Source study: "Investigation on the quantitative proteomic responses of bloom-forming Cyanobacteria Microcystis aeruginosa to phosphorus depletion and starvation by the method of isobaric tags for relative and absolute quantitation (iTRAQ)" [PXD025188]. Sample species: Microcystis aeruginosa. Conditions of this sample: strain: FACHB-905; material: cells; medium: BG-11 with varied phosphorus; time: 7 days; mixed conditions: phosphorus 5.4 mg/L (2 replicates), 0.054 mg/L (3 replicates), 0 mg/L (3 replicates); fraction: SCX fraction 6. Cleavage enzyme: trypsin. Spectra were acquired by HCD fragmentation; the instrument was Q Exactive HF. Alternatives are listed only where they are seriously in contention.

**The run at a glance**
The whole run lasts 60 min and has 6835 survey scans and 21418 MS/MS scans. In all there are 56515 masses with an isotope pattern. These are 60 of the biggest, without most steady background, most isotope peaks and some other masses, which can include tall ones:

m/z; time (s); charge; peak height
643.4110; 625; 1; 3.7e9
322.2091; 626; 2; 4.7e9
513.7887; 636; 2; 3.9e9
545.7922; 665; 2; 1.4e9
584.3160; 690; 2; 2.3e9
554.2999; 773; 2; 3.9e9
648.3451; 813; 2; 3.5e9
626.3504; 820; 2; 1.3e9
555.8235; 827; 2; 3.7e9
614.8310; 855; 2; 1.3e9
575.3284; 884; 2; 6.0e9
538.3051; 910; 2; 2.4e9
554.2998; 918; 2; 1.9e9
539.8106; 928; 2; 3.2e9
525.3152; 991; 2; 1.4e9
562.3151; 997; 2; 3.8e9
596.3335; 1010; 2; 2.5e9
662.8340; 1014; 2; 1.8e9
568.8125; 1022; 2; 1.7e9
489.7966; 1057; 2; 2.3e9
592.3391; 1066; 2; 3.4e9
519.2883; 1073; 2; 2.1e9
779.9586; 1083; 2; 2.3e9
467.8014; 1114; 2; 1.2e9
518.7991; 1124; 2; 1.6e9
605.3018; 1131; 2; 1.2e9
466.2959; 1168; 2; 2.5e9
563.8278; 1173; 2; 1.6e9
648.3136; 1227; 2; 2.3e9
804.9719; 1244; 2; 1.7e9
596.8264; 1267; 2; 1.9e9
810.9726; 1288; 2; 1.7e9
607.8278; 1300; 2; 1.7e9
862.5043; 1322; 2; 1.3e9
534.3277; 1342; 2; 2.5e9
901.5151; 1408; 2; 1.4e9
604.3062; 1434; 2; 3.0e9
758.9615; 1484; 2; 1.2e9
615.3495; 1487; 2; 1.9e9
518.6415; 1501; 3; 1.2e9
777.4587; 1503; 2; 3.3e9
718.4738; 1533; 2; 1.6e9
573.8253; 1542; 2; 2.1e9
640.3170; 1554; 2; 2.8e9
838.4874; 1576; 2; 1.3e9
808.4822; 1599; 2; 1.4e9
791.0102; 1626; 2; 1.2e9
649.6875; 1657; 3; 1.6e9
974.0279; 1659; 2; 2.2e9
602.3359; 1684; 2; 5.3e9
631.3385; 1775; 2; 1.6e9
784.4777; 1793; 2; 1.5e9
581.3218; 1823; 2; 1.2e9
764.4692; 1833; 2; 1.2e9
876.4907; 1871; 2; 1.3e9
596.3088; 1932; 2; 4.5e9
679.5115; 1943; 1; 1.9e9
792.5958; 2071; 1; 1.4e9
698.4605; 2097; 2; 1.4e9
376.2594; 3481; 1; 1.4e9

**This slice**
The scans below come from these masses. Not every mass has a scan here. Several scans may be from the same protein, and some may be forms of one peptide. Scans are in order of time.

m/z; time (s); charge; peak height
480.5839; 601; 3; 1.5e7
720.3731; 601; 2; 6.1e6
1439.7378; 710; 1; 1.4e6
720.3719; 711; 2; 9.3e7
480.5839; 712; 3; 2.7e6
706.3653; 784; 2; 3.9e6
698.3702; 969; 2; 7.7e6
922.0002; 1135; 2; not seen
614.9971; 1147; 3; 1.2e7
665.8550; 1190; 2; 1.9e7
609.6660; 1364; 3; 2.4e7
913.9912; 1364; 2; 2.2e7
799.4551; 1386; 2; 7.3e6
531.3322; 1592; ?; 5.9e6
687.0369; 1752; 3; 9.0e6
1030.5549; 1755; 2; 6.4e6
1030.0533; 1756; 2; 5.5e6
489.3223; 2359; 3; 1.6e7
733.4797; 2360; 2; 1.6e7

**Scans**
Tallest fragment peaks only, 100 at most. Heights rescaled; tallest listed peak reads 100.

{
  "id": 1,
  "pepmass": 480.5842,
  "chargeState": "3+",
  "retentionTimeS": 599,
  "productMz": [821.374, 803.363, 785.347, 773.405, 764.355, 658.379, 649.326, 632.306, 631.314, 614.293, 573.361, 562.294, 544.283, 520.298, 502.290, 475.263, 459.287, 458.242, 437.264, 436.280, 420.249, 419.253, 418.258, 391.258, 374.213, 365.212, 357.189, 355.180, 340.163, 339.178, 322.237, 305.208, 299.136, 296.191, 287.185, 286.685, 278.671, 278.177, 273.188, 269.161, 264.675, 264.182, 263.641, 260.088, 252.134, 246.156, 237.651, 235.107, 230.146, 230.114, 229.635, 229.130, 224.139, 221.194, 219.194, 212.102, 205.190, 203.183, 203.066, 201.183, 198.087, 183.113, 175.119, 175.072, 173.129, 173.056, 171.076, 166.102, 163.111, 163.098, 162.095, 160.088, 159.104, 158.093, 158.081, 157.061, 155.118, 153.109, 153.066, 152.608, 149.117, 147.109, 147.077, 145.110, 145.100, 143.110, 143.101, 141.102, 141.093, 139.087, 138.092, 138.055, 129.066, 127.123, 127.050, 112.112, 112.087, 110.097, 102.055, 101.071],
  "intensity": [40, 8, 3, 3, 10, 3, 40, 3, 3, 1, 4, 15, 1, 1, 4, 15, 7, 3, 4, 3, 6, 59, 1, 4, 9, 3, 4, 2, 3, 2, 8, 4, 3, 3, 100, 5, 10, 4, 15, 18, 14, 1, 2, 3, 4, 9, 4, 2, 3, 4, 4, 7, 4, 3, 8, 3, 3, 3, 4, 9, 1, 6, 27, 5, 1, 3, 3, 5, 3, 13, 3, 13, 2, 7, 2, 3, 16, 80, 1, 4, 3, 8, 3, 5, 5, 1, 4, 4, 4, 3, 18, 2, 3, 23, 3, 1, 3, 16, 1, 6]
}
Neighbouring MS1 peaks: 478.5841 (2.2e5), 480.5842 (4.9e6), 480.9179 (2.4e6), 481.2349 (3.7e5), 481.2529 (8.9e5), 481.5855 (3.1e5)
Annotation: 175.119 -> y1, 246.156 -> y2, 374.213 -> y3, 475.263 -> y4, 562.294 -> y5, 649.326 -> y6, 764.355 -> y7, 821.374 -> y8, 419.253 -> b1, 520.298 -> b2, 158.093 -> y1-NH3, 229.130 -> y2-NH3, 357.189 -> y3-NH3, 458.242 -> y4-NH3, 544.283 -> y5-H2O, 631.314 -> y6-H2O, 632.306 -> y6-NH3, 803.363 -> y8-H2O, 502.290 -> b2-H2O, 658.379 -> b4-H2O, 773.405 -> b5-H2O, 391.258 -> a1, 260.088 -> GDS internal, 101.071 -> immonium Q, 112.087 -> immonium R-NH3
Plausible peptides:
  [+304.2054]-NTVGDSSTQAR, secure

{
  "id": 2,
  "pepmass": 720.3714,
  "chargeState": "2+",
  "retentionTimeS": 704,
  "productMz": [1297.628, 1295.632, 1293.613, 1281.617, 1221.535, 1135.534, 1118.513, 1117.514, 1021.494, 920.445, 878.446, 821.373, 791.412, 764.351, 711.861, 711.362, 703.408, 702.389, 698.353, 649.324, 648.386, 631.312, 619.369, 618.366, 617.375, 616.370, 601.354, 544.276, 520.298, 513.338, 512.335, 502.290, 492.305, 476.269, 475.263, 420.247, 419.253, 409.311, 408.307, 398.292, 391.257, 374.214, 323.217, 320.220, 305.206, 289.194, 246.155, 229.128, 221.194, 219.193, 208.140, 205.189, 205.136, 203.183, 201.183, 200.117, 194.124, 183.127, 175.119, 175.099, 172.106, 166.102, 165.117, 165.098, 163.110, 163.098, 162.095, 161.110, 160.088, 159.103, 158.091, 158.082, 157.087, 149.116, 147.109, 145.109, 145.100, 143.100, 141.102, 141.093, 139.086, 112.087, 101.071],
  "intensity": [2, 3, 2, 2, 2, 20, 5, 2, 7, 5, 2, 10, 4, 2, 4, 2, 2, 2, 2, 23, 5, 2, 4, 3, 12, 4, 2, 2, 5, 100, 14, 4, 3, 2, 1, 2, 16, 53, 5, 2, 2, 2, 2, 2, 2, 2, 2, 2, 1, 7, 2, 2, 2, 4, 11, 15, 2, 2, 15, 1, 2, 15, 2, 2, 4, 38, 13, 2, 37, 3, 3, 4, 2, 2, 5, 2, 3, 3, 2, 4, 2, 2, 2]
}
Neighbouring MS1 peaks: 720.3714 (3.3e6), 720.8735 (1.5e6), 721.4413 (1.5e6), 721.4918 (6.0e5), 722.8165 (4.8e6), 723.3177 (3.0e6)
The same neutral mass as scan 1, at another charge, but 2 min later. The peaks in common include scan 1's b2, y1, y2, y3, y4, y6, y7 and y8.
Annotation: 175.119 -> y1, 246.155 -> y2, 374.214 -> y3, 475.263 -> y4, 649.324 -> y6, 764.351 -> y7, 821.373 -> y8, 920.445 -> y9, 1021.494 -> y10, 419.253 -> b1, 520.298 -> b2, 619.369 -> b3, 791.412 -> b5, 878.446 -> b6, 158.091 -> y1-NH3, 229.128 -> y2-NH3, 544.276 -> y5-H2O, 631.312 -> y6-H2O, 502.290 -> b2-H2O, 601.354 -> b3-H2O, 391.257 -> a1, 492.305 -> a2, 711.362 -> parent-H2O²⁺, 711.861 -> parent-NH3²⁺, 101.071 -> immonium Q, 112.087 -> immonium R-NH3
Plausible peptides:
  [+304.2054]-NTVGDSSTQAR, secure

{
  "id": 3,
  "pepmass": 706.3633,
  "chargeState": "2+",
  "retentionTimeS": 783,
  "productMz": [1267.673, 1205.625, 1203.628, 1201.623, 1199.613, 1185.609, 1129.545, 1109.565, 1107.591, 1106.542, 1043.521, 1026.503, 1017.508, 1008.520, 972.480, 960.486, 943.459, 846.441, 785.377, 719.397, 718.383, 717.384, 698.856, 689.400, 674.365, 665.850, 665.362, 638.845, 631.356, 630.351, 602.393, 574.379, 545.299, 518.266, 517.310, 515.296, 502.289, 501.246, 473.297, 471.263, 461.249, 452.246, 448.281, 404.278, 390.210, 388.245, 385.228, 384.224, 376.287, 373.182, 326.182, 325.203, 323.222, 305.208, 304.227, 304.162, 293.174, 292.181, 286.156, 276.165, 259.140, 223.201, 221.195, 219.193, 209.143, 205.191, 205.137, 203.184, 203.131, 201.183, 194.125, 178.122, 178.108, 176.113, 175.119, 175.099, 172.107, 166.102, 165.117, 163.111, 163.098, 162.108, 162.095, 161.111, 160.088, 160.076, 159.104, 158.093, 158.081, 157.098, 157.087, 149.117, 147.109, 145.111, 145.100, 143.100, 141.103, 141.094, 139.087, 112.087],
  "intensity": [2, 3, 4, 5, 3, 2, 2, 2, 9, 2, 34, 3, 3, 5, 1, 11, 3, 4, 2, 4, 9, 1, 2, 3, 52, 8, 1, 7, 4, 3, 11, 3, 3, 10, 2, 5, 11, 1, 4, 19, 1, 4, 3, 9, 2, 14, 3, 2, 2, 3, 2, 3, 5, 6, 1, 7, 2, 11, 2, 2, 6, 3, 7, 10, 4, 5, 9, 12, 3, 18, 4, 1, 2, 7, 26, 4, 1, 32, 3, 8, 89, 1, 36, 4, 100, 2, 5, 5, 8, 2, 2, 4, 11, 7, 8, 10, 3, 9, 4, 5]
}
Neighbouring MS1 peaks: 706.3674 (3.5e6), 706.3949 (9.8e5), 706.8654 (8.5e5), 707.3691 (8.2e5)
Annotation: 175.119 -> y1, 276.165 -> y2, 390.210 -> y3, 461.249 -> y4, 518.266 -> y5, 631.356 -> y6, 718.383 -> y7, 846.441 -> y8, 960.486 -> y9, 452.246 -> b1, 158.093 -> y1-NH3, 259.140 -> y2-NH3, 373.182 -> y3-NH3, 501.246 -> y5-NH3, 943.459 -> y9-NH3, 502.289 -> b2-CH4SO, 630.351 -> b3-CH4SO, 717.384 -> b4-CH4SO, 674.365 -> parent-CH4SO²⁺, 112.087 -> immonium R-NH3
Plausible peptides:
  [+304.2054]-M[+15.9949]NQSIGANTR, probable

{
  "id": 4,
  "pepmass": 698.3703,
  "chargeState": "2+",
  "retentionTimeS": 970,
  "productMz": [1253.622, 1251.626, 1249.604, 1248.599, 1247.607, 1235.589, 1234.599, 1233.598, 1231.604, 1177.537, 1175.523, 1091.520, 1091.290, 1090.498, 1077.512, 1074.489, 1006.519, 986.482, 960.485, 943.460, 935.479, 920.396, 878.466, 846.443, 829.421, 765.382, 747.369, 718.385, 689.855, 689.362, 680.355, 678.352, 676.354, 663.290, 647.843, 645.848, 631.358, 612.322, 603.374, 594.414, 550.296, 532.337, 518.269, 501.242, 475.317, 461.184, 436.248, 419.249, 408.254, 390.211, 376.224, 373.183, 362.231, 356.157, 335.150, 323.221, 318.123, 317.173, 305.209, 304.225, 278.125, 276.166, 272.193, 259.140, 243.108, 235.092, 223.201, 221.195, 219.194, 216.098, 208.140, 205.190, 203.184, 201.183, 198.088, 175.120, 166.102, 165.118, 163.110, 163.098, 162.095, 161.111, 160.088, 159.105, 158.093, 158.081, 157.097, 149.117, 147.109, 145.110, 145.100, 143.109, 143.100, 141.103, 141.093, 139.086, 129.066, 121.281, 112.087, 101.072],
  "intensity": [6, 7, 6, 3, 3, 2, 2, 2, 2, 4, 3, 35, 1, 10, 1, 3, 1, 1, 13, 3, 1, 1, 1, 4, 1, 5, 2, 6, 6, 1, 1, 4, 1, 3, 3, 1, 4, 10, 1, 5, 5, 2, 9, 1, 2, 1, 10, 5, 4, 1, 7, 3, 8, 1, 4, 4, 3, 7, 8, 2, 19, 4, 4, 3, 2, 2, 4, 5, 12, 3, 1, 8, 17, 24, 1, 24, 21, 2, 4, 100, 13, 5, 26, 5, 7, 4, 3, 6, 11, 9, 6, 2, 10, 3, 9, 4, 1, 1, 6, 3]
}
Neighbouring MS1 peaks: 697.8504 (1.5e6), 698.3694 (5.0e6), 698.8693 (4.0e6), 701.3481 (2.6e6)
Compared with scan 3, the neutral mass is about 15.99 Da lighter. Shared peaks include scan 3's y1, y2, y3, y5, y6, y7, y8 and y9.
Annotation: 175.120 -> y1, 276.166 -> y2, 390.211 -> y3, 518.269 -> y5, 631.358 -> y6, 718.385 -> y7, 846.443 -> y8, 960.485 -> y9, 436.248 -> b1, 550.296 -> b2, 678.352 -> b3, 765.382 -> b4, 878.466 -> b5, 935.479 -> b6, 1006.519 -> b7, 158.093 -> y1-NH3, 259.140 -> y2-NH3, 373.183 -> y3-NH3, 501.242 -> y5-NH3, 829.421 -> y8-NH3, 943.460 -> y9-NH3, 747.369 -> b4-H2O, 408.254 -> a1, 689.362 -> parent-H2O²⁺, 689.855 -> parent-NH3²⁺, 101.072 -> immonium Q, 112.087 -> immonium R-NH3
Plausible peptides:
  [+304.2054]-MNQSIGANTR, secure

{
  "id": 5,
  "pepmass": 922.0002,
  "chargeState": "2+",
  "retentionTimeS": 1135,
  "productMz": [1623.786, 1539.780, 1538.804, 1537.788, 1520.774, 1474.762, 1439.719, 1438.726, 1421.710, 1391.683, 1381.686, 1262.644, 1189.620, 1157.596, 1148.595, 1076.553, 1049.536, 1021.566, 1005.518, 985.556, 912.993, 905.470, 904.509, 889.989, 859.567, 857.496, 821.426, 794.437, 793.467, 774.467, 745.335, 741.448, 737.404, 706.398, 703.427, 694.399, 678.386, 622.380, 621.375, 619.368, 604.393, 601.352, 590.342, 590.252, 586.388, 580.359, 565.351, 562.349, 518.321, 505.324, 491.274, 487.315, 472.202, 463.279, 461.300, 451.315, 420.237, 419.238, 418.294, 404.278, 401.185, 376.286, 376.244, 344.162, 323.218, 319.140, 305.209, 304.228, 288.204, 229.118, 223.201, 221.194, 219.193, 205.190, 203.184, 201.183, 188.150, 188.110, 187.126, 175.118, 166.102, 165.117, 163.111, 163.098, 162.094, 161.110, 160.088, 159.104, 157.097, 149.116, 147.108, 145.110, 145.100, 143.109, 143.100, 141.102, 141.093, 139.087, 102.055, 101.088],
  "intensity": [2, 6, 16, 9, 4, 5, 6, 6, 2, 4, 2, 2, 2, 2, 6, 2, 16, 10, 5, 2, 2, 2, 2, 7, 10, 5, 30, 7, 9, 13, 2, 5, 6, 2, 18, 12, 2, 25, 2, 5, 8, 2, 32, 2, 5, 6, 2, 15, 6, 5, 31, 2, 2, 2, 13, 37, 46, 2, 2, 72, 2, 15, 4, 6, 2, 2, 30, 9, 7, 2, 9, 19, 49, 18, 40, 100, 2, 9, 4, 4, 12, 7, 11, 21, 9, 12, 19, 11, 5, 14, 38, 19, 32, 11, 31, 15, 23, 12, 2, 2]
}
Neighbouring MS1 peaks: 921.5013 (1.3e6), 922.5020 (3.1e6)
Annotation: 451.315 -> y1, 565.351 -> y2, 622.380 -> y3, 737.404 -> y4, 794.437 -> y5, 420.237 -> b1, 491.274 -> b2, 590.342 -> b3, 703.427 -> b4, 774.467 -> b5, 905.470 -> y6-NH3, 1005.518 -> y7-CH4SO, 1076.553 -> y8-CH4SO, 857.496 -> b6-CH4SO, 985.556 -> b7-CH4SO, 1157.596 -> b9-CH4SO, 463.279 -> a2, 562.349 -> a3, 889.989 -> parent-CH4SO²⁺, 912.993 -> parent-H2O²⁺, 305.209 -> whole tag
Plausible peptides:
  [+304.2054]-DAVLAM[+15.9949]QGN[+0.9840]GNK[+304.2054], probable

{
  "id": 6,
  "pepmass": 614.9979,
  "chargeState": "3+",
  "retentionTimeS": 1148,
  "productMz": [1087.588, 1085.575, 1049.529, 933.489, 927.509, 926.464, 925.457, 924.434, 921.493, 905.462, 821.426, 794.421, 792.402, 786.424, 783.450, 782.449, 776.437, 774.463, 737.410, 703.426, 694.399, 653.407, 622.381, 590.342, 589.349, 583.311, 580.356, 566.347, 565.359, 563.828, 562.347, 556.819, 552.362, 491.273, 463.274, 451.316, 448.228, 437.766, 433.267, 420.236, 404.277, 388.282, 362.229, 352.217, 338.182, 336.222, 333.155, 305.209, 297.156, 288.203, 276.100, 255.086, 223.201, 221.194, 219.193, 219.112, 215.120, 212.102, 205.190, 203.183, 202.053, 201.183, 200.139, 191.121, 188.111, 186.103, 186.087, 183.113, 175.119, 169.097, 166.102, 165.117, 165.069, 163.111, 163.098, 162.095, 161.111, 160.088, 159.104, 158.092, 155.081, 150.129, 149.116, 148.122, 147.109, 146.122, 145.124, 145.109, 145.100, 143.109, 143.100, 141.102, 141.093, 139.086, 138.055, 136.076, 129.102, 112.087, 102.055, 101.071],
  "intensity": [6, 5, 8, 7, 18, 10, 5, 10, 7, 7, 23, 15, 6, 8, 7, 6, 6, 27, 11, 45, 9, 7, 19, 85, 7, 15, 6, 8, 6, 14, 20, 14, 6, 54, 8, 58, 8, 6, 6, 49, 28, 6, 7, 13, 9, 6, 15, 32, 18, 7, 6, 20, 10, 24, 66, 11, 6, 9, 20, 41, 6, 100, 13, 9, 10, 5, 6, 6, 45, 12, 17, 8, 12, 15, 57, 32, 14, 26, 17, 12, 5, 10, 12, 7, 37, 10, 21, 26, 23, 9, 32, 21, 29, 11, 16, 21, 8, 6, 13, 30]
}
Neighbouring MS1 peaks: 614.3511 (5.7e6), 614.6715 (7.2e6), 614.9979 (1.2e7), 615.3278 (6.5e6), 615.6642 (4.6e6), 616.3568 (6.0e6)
The same neutral mass as scan 5, at another charge and at about the same time. The peaks in common include that scan's b3, b4, b5, y1, y2, y3, y4 and y5.
Annotation: 451.316 -> y1, 565.359 -> y2, 622.381 -> y3, 737.410 -> y4, 794.421 -> y5, 420.236 -> b1, 491.273 -> b2, 590.342 -> b3, 703.426 -> b4, 774.463 -> b5, 921.493 -> b6, 905.462 -> y6-NH3, 463.274 -> a2, 562.347 -> a3, 101.071 -> immonium Q, 305.209 -> whole tag
Plausible peptides:
  [+304.2054]-DAVLAM[+15.9949]QGN[+0.9840]GNK[+304.2054], probable

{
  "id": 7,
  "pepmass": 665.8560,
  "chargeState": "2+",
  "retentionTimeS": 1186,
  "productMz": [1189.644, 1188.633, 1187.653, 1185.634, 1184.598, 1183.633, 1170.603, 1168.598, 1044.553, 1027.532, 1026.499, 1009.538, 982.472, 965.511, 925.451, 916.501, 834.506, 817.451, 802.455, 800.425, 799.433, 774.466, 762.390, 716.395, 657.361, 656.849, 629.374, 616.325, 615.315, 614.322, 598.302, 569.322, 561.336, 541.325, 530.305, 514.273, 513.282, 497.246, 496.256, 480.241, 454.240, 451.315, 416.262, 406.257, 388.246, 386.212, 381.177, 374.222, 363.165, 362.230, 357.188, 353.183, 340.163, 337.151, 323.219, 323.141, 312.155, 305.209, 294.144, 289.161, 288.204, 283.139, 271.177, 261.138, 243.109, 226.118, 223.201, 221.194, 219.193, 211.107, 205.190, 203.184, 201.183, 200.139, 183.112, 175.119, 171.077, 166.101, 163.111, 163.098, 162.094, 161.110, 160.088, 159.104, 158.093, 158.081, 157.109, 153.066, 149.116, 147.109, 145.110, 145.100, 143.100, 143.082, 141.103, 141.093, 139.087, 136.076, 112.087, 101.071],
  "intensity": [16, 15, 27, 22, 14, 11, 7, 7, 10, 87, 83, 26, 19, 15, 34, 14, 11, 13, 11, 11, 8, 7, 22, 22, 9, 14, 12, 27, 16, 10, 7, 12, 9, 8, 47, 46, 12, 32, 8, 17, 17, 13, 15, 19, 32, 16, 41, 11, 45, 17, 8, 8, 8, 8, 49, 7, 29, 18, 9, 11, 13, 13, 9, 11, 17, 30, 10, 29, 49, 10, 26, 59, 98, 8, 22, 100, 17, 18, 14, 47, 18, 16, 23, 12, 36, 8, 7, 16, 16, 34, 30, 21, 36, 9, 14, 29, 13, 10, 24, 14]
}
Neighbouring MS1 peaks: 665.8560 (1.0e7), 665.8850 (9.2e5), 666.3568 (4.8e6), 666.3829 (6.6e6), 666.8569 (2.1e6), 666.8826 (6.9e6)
Annotation: 175.119 -> y1, 289.161 -> y3, 514.273 -> y5, 615.315 -> y6, 762.390 -> y7, 925.451 -> y8, 406.257 -> b1, 569.322 -> b2, 716.395 -> b3, 817.451 -> b4, 157.109 -> y1-H2O, 158.093 -> y1-NH3, 497.246 -> y5-NH3, 598.302 -> y6-NH3, 799.433 -> b4-H2O, 541.325 -> a2, 656.849 -> parent-H2O²⁺, 101.071 -> immonium Q, 112.087 -> immonium R-NH3, 136.076 -> immonium Y
Plausible peptides:
  [+304.2054]-TYFTPQGGR, probable

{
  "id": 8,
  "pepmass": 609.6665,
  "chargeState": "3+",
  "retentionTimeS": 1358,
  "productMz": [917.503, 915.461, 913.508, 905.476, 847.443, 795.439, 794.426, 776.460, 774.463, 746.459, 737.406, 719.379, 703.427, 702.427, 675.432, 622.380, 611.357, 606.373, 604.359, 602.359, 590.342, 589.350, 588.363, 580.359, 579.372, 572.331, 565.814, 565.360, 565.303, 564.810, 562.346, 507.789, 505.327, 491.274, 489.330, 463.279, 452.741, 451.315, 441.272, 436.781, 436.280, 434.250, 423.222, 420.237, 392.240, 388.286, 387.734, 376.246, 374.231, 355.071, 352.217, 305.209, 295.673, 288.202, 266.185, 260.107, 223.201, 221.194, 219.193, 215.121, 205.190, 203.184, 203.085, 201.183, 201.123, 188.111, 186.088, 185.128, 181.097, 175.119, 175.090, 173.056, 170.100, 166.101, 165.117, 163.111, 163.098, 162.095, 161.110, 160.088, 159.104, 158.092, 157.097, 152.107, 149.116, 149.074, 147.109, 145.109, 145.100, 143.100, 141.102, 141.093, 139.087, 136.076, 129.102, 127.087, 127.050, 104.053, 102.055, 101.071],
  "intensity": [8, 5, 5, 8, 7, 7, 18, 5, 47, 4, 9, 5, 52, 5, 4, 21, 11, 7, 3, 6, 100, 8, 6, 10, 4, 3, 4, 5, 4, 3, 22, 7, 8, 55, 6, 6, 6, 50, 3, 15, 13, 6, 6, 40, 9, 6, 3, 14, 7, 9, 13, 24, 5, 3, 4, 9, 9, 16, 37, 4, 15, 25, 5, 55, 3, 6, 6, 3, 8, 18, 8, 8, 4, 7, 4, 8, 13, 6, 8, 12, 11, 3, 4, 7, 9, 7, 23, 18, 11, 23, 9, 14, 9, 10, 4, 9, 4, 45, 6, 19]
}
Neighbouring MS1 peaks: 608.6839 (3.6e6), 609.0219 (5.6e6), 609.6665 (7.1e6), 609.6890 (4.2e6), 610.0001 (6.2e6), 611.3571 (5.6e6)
Against scan 6, the neutral mass is about 15.99 Da lighter. Shared peaks include scan 6's b3, b4, b5, y1, y2, y3, y4 and y5.
Annotation: 451.315 -> y1, 565.360 -> y2, 622.380 -> y3, 737.406 -> y4, 794.426 -> y5, 420.237 -> b1, 491.274 -> b2, 590.342 -> b3, 703.427 -> b4, 774.463 -> b5, 572.331 -> b3-H2O, 392.240 -> a1, 463.279 -> a2, 562.346 -> a3, 675.432 -> a4, 101.071 -> immonium Q, 104.053 -> immonium M, 305.209 -> whole tag
Plausible peptides:
  [+304.2054]-DAVLAMQGN[+0.9840]GNK[+304.2054], probable

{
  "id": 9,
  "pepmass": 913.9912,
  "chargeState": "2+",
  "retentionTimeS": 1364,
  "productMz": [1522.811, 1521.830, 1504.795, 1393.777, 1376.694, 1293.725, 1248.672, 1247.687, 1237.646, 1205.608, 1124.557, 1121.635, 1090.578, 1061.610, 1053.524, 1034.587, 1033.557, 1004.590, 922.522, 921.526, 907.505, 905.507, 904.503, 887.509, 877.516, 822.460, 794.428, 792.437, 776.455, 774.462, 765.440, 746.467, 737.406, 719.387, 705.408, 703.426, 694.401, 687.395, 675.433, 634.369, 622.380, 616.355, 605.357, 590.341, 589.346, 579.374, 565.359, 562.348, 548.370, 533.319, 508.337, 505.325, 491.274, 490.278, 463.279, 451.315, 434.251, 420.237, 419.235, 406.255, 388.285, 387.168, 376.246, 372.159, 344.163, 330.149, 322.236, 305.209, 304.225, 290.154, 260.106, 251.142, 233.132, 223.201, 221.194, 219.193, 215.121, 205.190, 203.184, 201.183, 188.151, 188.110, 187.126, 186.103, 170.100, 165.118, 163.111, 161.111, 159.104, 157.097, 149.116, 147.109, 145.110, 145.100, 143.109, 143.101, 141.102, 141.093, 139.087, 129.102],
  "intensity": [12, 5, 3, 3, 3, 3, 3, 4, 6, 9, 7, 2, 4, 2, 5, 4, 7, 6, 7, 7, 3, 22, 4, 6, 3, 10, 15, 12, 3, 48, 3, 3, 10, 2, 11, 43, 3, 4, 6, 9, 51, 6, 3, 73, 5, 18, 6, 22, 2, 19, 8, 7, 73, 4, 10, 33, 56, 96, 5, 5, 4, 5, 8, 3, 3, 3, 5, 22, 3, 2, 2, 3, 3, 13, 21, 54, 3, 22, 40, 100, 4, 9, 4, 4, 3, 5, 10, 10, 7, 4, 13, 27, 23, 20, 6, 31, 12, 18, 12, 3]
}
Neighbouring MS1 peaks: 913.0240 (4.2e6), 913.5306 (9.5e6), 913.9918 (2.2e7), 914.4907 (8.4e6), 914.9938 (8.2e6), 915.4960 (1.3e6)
The same neutral mass as scan 8, in a different charge state and at about the same time. The peaks in common include that scan's b3, b4, b5, y1, y2, y3, y4 and y5.
Annotation: 451.315 -> y1, 565.359 -> y2, 622.380 -> y3, 737.406 -> y4, 794.428 -> y5, 1053.524 -> y7, 1124.557 -> y8, 1237.646 -> y9, 420.237 -> b1, 491.274 -> b2, 590.341 -> b3, 703.426 -> b4, 774.462 -> b5, 905.507 -> b6, 1033.557 -> b7, 1090.578 -> b8, 1205.608 -> b9, 605.357 -> y3-NH3, 463.279 -> a2, 562.348 -> a3, 675.433 -> a4, 746.467 -> a5, 260.106 -> MQ internal, 305.209 -> whole tag
Plausible peptides:
  [+304.2054]-DAVLAMQGN[+0.9840]GNK[+304.2054], secure

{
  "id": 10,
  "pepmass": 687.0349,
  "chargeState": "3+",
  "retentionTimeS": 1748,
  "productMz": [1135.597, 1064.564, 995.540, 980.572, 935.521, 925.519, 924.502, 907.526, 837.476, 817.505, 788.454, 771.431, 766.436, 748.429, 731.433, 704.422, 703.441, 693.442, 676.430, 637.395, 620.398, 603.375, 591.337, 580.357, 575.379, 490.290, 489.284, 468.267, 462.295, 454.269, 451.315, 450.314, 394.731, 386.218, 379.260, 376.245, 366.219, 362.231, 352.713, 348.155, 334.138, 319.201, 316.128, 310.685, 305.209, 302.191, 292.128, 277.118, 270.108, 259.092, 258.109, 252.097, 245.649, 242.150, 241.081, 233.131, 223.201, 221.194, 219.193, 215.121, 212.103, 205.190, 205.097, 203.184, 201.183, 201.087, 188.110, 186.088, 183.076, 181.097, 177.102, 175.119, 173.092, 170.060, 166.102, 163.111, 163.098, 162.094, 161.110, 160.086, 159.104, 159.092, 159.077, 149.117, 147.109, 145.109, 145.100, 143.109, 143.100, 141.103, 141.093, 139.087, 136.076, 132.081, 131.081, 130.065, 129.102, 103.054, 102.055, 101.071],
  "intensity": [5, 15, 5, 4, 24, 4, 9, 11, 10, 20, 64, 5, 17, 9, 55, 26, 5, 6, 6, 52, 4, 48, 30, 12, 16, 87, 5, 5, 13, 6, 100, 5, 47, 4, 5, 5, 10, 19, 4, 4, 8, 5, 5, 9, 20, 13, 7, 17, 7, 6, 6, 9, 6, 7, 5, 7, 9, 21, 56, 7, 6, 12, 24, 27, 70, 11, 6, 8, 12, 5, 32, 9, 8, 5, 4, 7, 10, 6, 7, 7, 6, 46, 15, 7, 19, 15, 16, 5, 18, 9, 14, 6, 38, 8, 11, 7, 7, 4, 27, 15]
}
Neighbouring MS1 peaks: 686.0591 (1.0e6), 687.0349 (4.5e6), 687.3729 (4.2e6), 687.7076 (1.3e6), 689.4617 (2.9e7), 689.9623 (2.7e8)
Annotation: 451.315 -> y1, 637.395 -> y2, 319.201 -> y2²⁺, 766.436 -> y3, 837.476 -> y4, 924.502 -> y5, 995.540 -> y6, 362.231 -> b1, 490.290 -> b2, 603.375 -> b3, 731.433 -> b4, 788.454 -> b5, 935.521 -> b6, 1064.564 -> b7, 1135.597 -> b8, 310.685 -> y2-NH3²⁺, 748.429 -> y3-H2O, 771.431 -> b5-NH3, 462.295 -> a2, 575.379 -> a3, 703.441 -> a4, 907.526 -> a6, 316.128 -> GFE-H2O internal, 334.138 -> GFE internal, 348.155 -> FEA internal, 101.071 -> immonium Q, 102.055 -> immonium E, 159.092 -> immonium W, 305.209 -> whole tag
Plausible peptides:
  [+304.2054]-GQIQGFEASAEWK[+304.2054], secure

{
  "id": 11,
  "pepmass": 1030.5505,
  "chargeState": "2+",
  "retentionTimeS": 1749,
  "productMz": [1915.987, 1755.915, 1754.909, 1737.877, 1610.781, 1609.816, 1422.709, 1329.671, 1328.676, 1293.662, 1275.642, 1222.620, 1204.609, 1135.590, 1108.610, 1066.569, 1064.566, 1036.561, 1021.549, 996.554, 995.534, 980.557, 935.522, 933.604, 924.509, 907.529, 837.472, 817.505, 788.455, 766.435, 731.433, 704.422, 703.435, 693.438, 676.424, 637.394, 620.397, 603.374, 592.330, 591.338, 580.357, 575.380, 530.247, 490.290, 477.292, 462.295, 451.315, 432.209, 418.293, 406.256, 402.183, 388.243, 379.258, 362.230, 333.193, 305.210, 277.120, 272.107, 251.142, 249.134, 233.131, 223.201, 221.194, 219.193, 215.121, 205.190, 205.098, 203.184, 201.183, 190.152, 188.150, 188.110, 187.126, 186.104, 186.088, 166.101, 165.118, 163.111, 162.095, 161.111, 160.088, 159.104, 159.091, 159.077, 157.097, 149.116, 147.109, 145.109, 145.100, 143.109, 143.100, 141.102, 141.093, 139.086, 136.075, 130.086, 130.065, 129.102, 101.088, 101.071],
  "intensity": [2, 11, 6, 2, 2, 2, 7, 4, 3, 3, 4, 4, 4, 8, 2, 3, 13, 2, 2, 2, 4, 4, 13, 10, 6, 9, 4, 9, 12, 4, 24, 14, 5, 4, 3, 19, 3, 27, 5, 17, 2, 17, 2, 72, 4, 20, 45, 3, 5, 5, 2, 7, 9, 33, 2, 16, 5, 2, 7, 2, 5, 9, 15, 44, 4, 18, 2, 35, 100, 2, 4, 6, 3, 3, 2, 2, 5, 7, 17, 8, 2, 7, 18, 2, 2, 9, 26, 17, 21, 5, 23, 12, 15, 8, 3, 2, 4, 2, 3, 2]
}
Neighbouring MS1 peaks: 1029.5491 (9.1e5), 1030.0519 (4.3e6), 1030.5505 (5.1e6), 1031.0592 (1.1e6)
Annotation: 451.315 -> y1, 637.394 -> y2, 766.435 -> y3, 837.472 -> y4, 924.509 -> y5, 995.534 -> y6, 1328.676 -> y9, 362.230 -> b1, 490.290 -> b2, 603.374 -> b3, 731.433 -> b4, 788.455 -> b5, 935.522 -> b6, 1064.566 -> b7, 1135.590 -> b8, 1222.620 -> b9, 1293.662 -> b10, 1422.709 -> b11, 1204.609 -> b9-H2O, 1275.642 -> b10-H2O, 462.295 -> a2, 575.380 -> a3, 703.435 -> a4, 907.529 -> a6, 1036.561 -> a7, 1021.549 -> parent-NH3²⁺, 101.071 -> immonium Q, 159.091 -> immonium W, 305.210 -> whole tag, 1329.671 -> y9 13C
Plausible peptides:
  [+304.2054]-GQIQGFEASAEWK[+304.2054] picked at isotope +1, secure

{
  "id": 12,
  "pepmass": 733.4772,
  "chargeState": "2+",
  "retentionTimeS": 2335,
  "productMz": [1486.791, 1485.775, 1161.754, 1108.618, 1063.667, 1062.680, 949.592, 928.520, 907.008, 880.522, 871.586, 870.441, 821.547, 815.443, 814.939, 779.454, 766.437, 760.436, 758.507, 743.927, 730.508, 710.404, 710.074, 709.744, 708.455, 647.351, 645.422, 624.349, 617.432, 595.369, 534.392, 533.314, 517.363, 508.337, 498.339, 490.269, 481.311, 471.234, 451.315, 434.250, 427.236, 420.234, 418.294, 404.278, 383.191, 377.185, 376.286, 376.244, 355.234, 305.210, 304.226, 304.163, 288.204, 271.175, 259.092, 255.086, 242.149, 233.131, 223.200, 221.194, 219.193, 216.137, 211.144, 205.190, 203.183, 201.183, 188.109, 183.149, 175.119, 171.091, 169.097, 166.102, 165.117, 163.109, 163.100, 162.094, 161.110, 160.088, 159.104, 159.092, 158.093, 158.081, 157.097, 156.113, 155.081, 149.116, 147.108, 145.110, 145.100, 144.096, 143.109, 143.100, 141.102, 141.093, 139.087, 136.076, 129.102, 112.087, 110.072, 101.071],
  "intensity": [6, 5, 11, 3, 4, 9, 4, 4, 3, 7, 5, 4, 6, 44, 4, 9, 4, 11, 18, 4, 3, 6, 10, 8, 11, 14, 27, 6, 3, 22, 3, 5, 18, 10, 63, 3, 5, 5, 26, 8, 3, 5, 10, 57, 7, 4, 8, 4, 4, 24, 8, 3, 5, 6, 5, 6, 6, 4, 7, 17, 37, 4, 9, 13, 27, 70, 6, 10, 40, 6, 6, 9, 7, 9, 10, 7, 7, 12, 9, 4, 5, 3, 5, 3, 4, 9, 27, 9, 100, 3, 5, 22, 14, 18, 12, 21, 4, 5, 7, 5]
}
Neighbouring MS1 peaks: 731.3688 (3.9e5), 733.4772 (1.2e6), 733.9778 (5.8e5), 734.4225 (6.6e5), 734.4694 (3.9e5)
Annotation: 451.315 -> y1, 508.337 -> y2, 595.369 -> y3, 708.455 -> y4, 821.547 -> y5, 949.592 -> y6, 1062.680 -> y7, 404.278 -> b1, 517.363 -> b2, 645.422 -> b3, 758.507 -> b4, 871.586 -> b5, 376.286 -> a1, 617.432 -> a3, 730.508 -> a4, 101.071 -> immonium Q, 305.210 -> whole tag
Plausible peptides:
  [+304.2054]-VLQLISGK[+304.2054], secure

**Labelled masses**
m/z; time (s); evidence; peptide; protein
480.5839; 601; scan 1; [+304.2054]-NTVGDSSTQAR; fus
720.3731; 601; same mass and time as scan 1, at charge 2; [+304.2054]-NTVGDSSTQAR; fus
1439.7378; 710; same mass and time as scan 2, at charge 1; [+304.2054]-NTVGDSSTQAR; fus
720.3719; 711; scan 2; [+304.2054]-NTVGDSSTQAR; fus
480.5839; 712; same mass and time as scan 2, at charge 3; [+304.2054]-NTVGDSSTQAR; fus
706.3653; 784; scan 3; [+304.2054]-M[+15.9949]NQSIGANTR; fus
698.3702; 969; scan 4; [+304.2054]-MNQSIGANTR; fus
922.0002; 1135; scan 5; [+304.2054]-DAVLAM[+15.9949]QGN[+0.9840]GNK[+304.2054]; fus
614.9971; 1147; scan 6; [+304.2054]-DAVLAM[+15.9949]QGN[+0.9840]GNK[+304.2054]; fus
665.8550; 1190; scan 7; [+304.2054]-TYFTPQGGR; fus
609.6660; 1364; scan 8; [+304.2054]-DAVLAMQGN[+0.9840]GNK[+304.2054]; fus
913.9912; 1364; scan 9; [+304.2054]-DAVLAMQGN[+0.9840]GNK[+304.2054]; fus
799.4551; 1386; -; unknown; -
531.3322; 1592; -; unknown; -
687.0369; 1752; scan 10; [+304.2054]-GQIQGFEASAEWK[+304.2054]; fus
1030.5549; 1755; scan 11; [+304.2054]-GQIQGFEASAEWK[+304.2054] picked at isotope +1; fus
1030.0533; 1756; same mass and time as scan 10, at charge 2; [+304.2054]-GQIQGFEASAEWK[+304.2054]; fus
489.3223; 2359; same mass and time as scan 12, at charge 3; [+304.2054]-VLQLISGK[+304.2054]; fus
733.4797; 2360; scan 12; [+304.2054]-VLQLISGK[+304.2054]; fus

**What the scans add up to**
- Scans 1, 2, 3, 4, 5, 6, 7, 8, 9, 10, 11 and 12: 6 peptides of Elongation factor EF-G (fus, B0JHL1). These scans cover residues 1-10, 46-56, 302-310, 598-605, 607-619 and 666-677 of its 677 residues.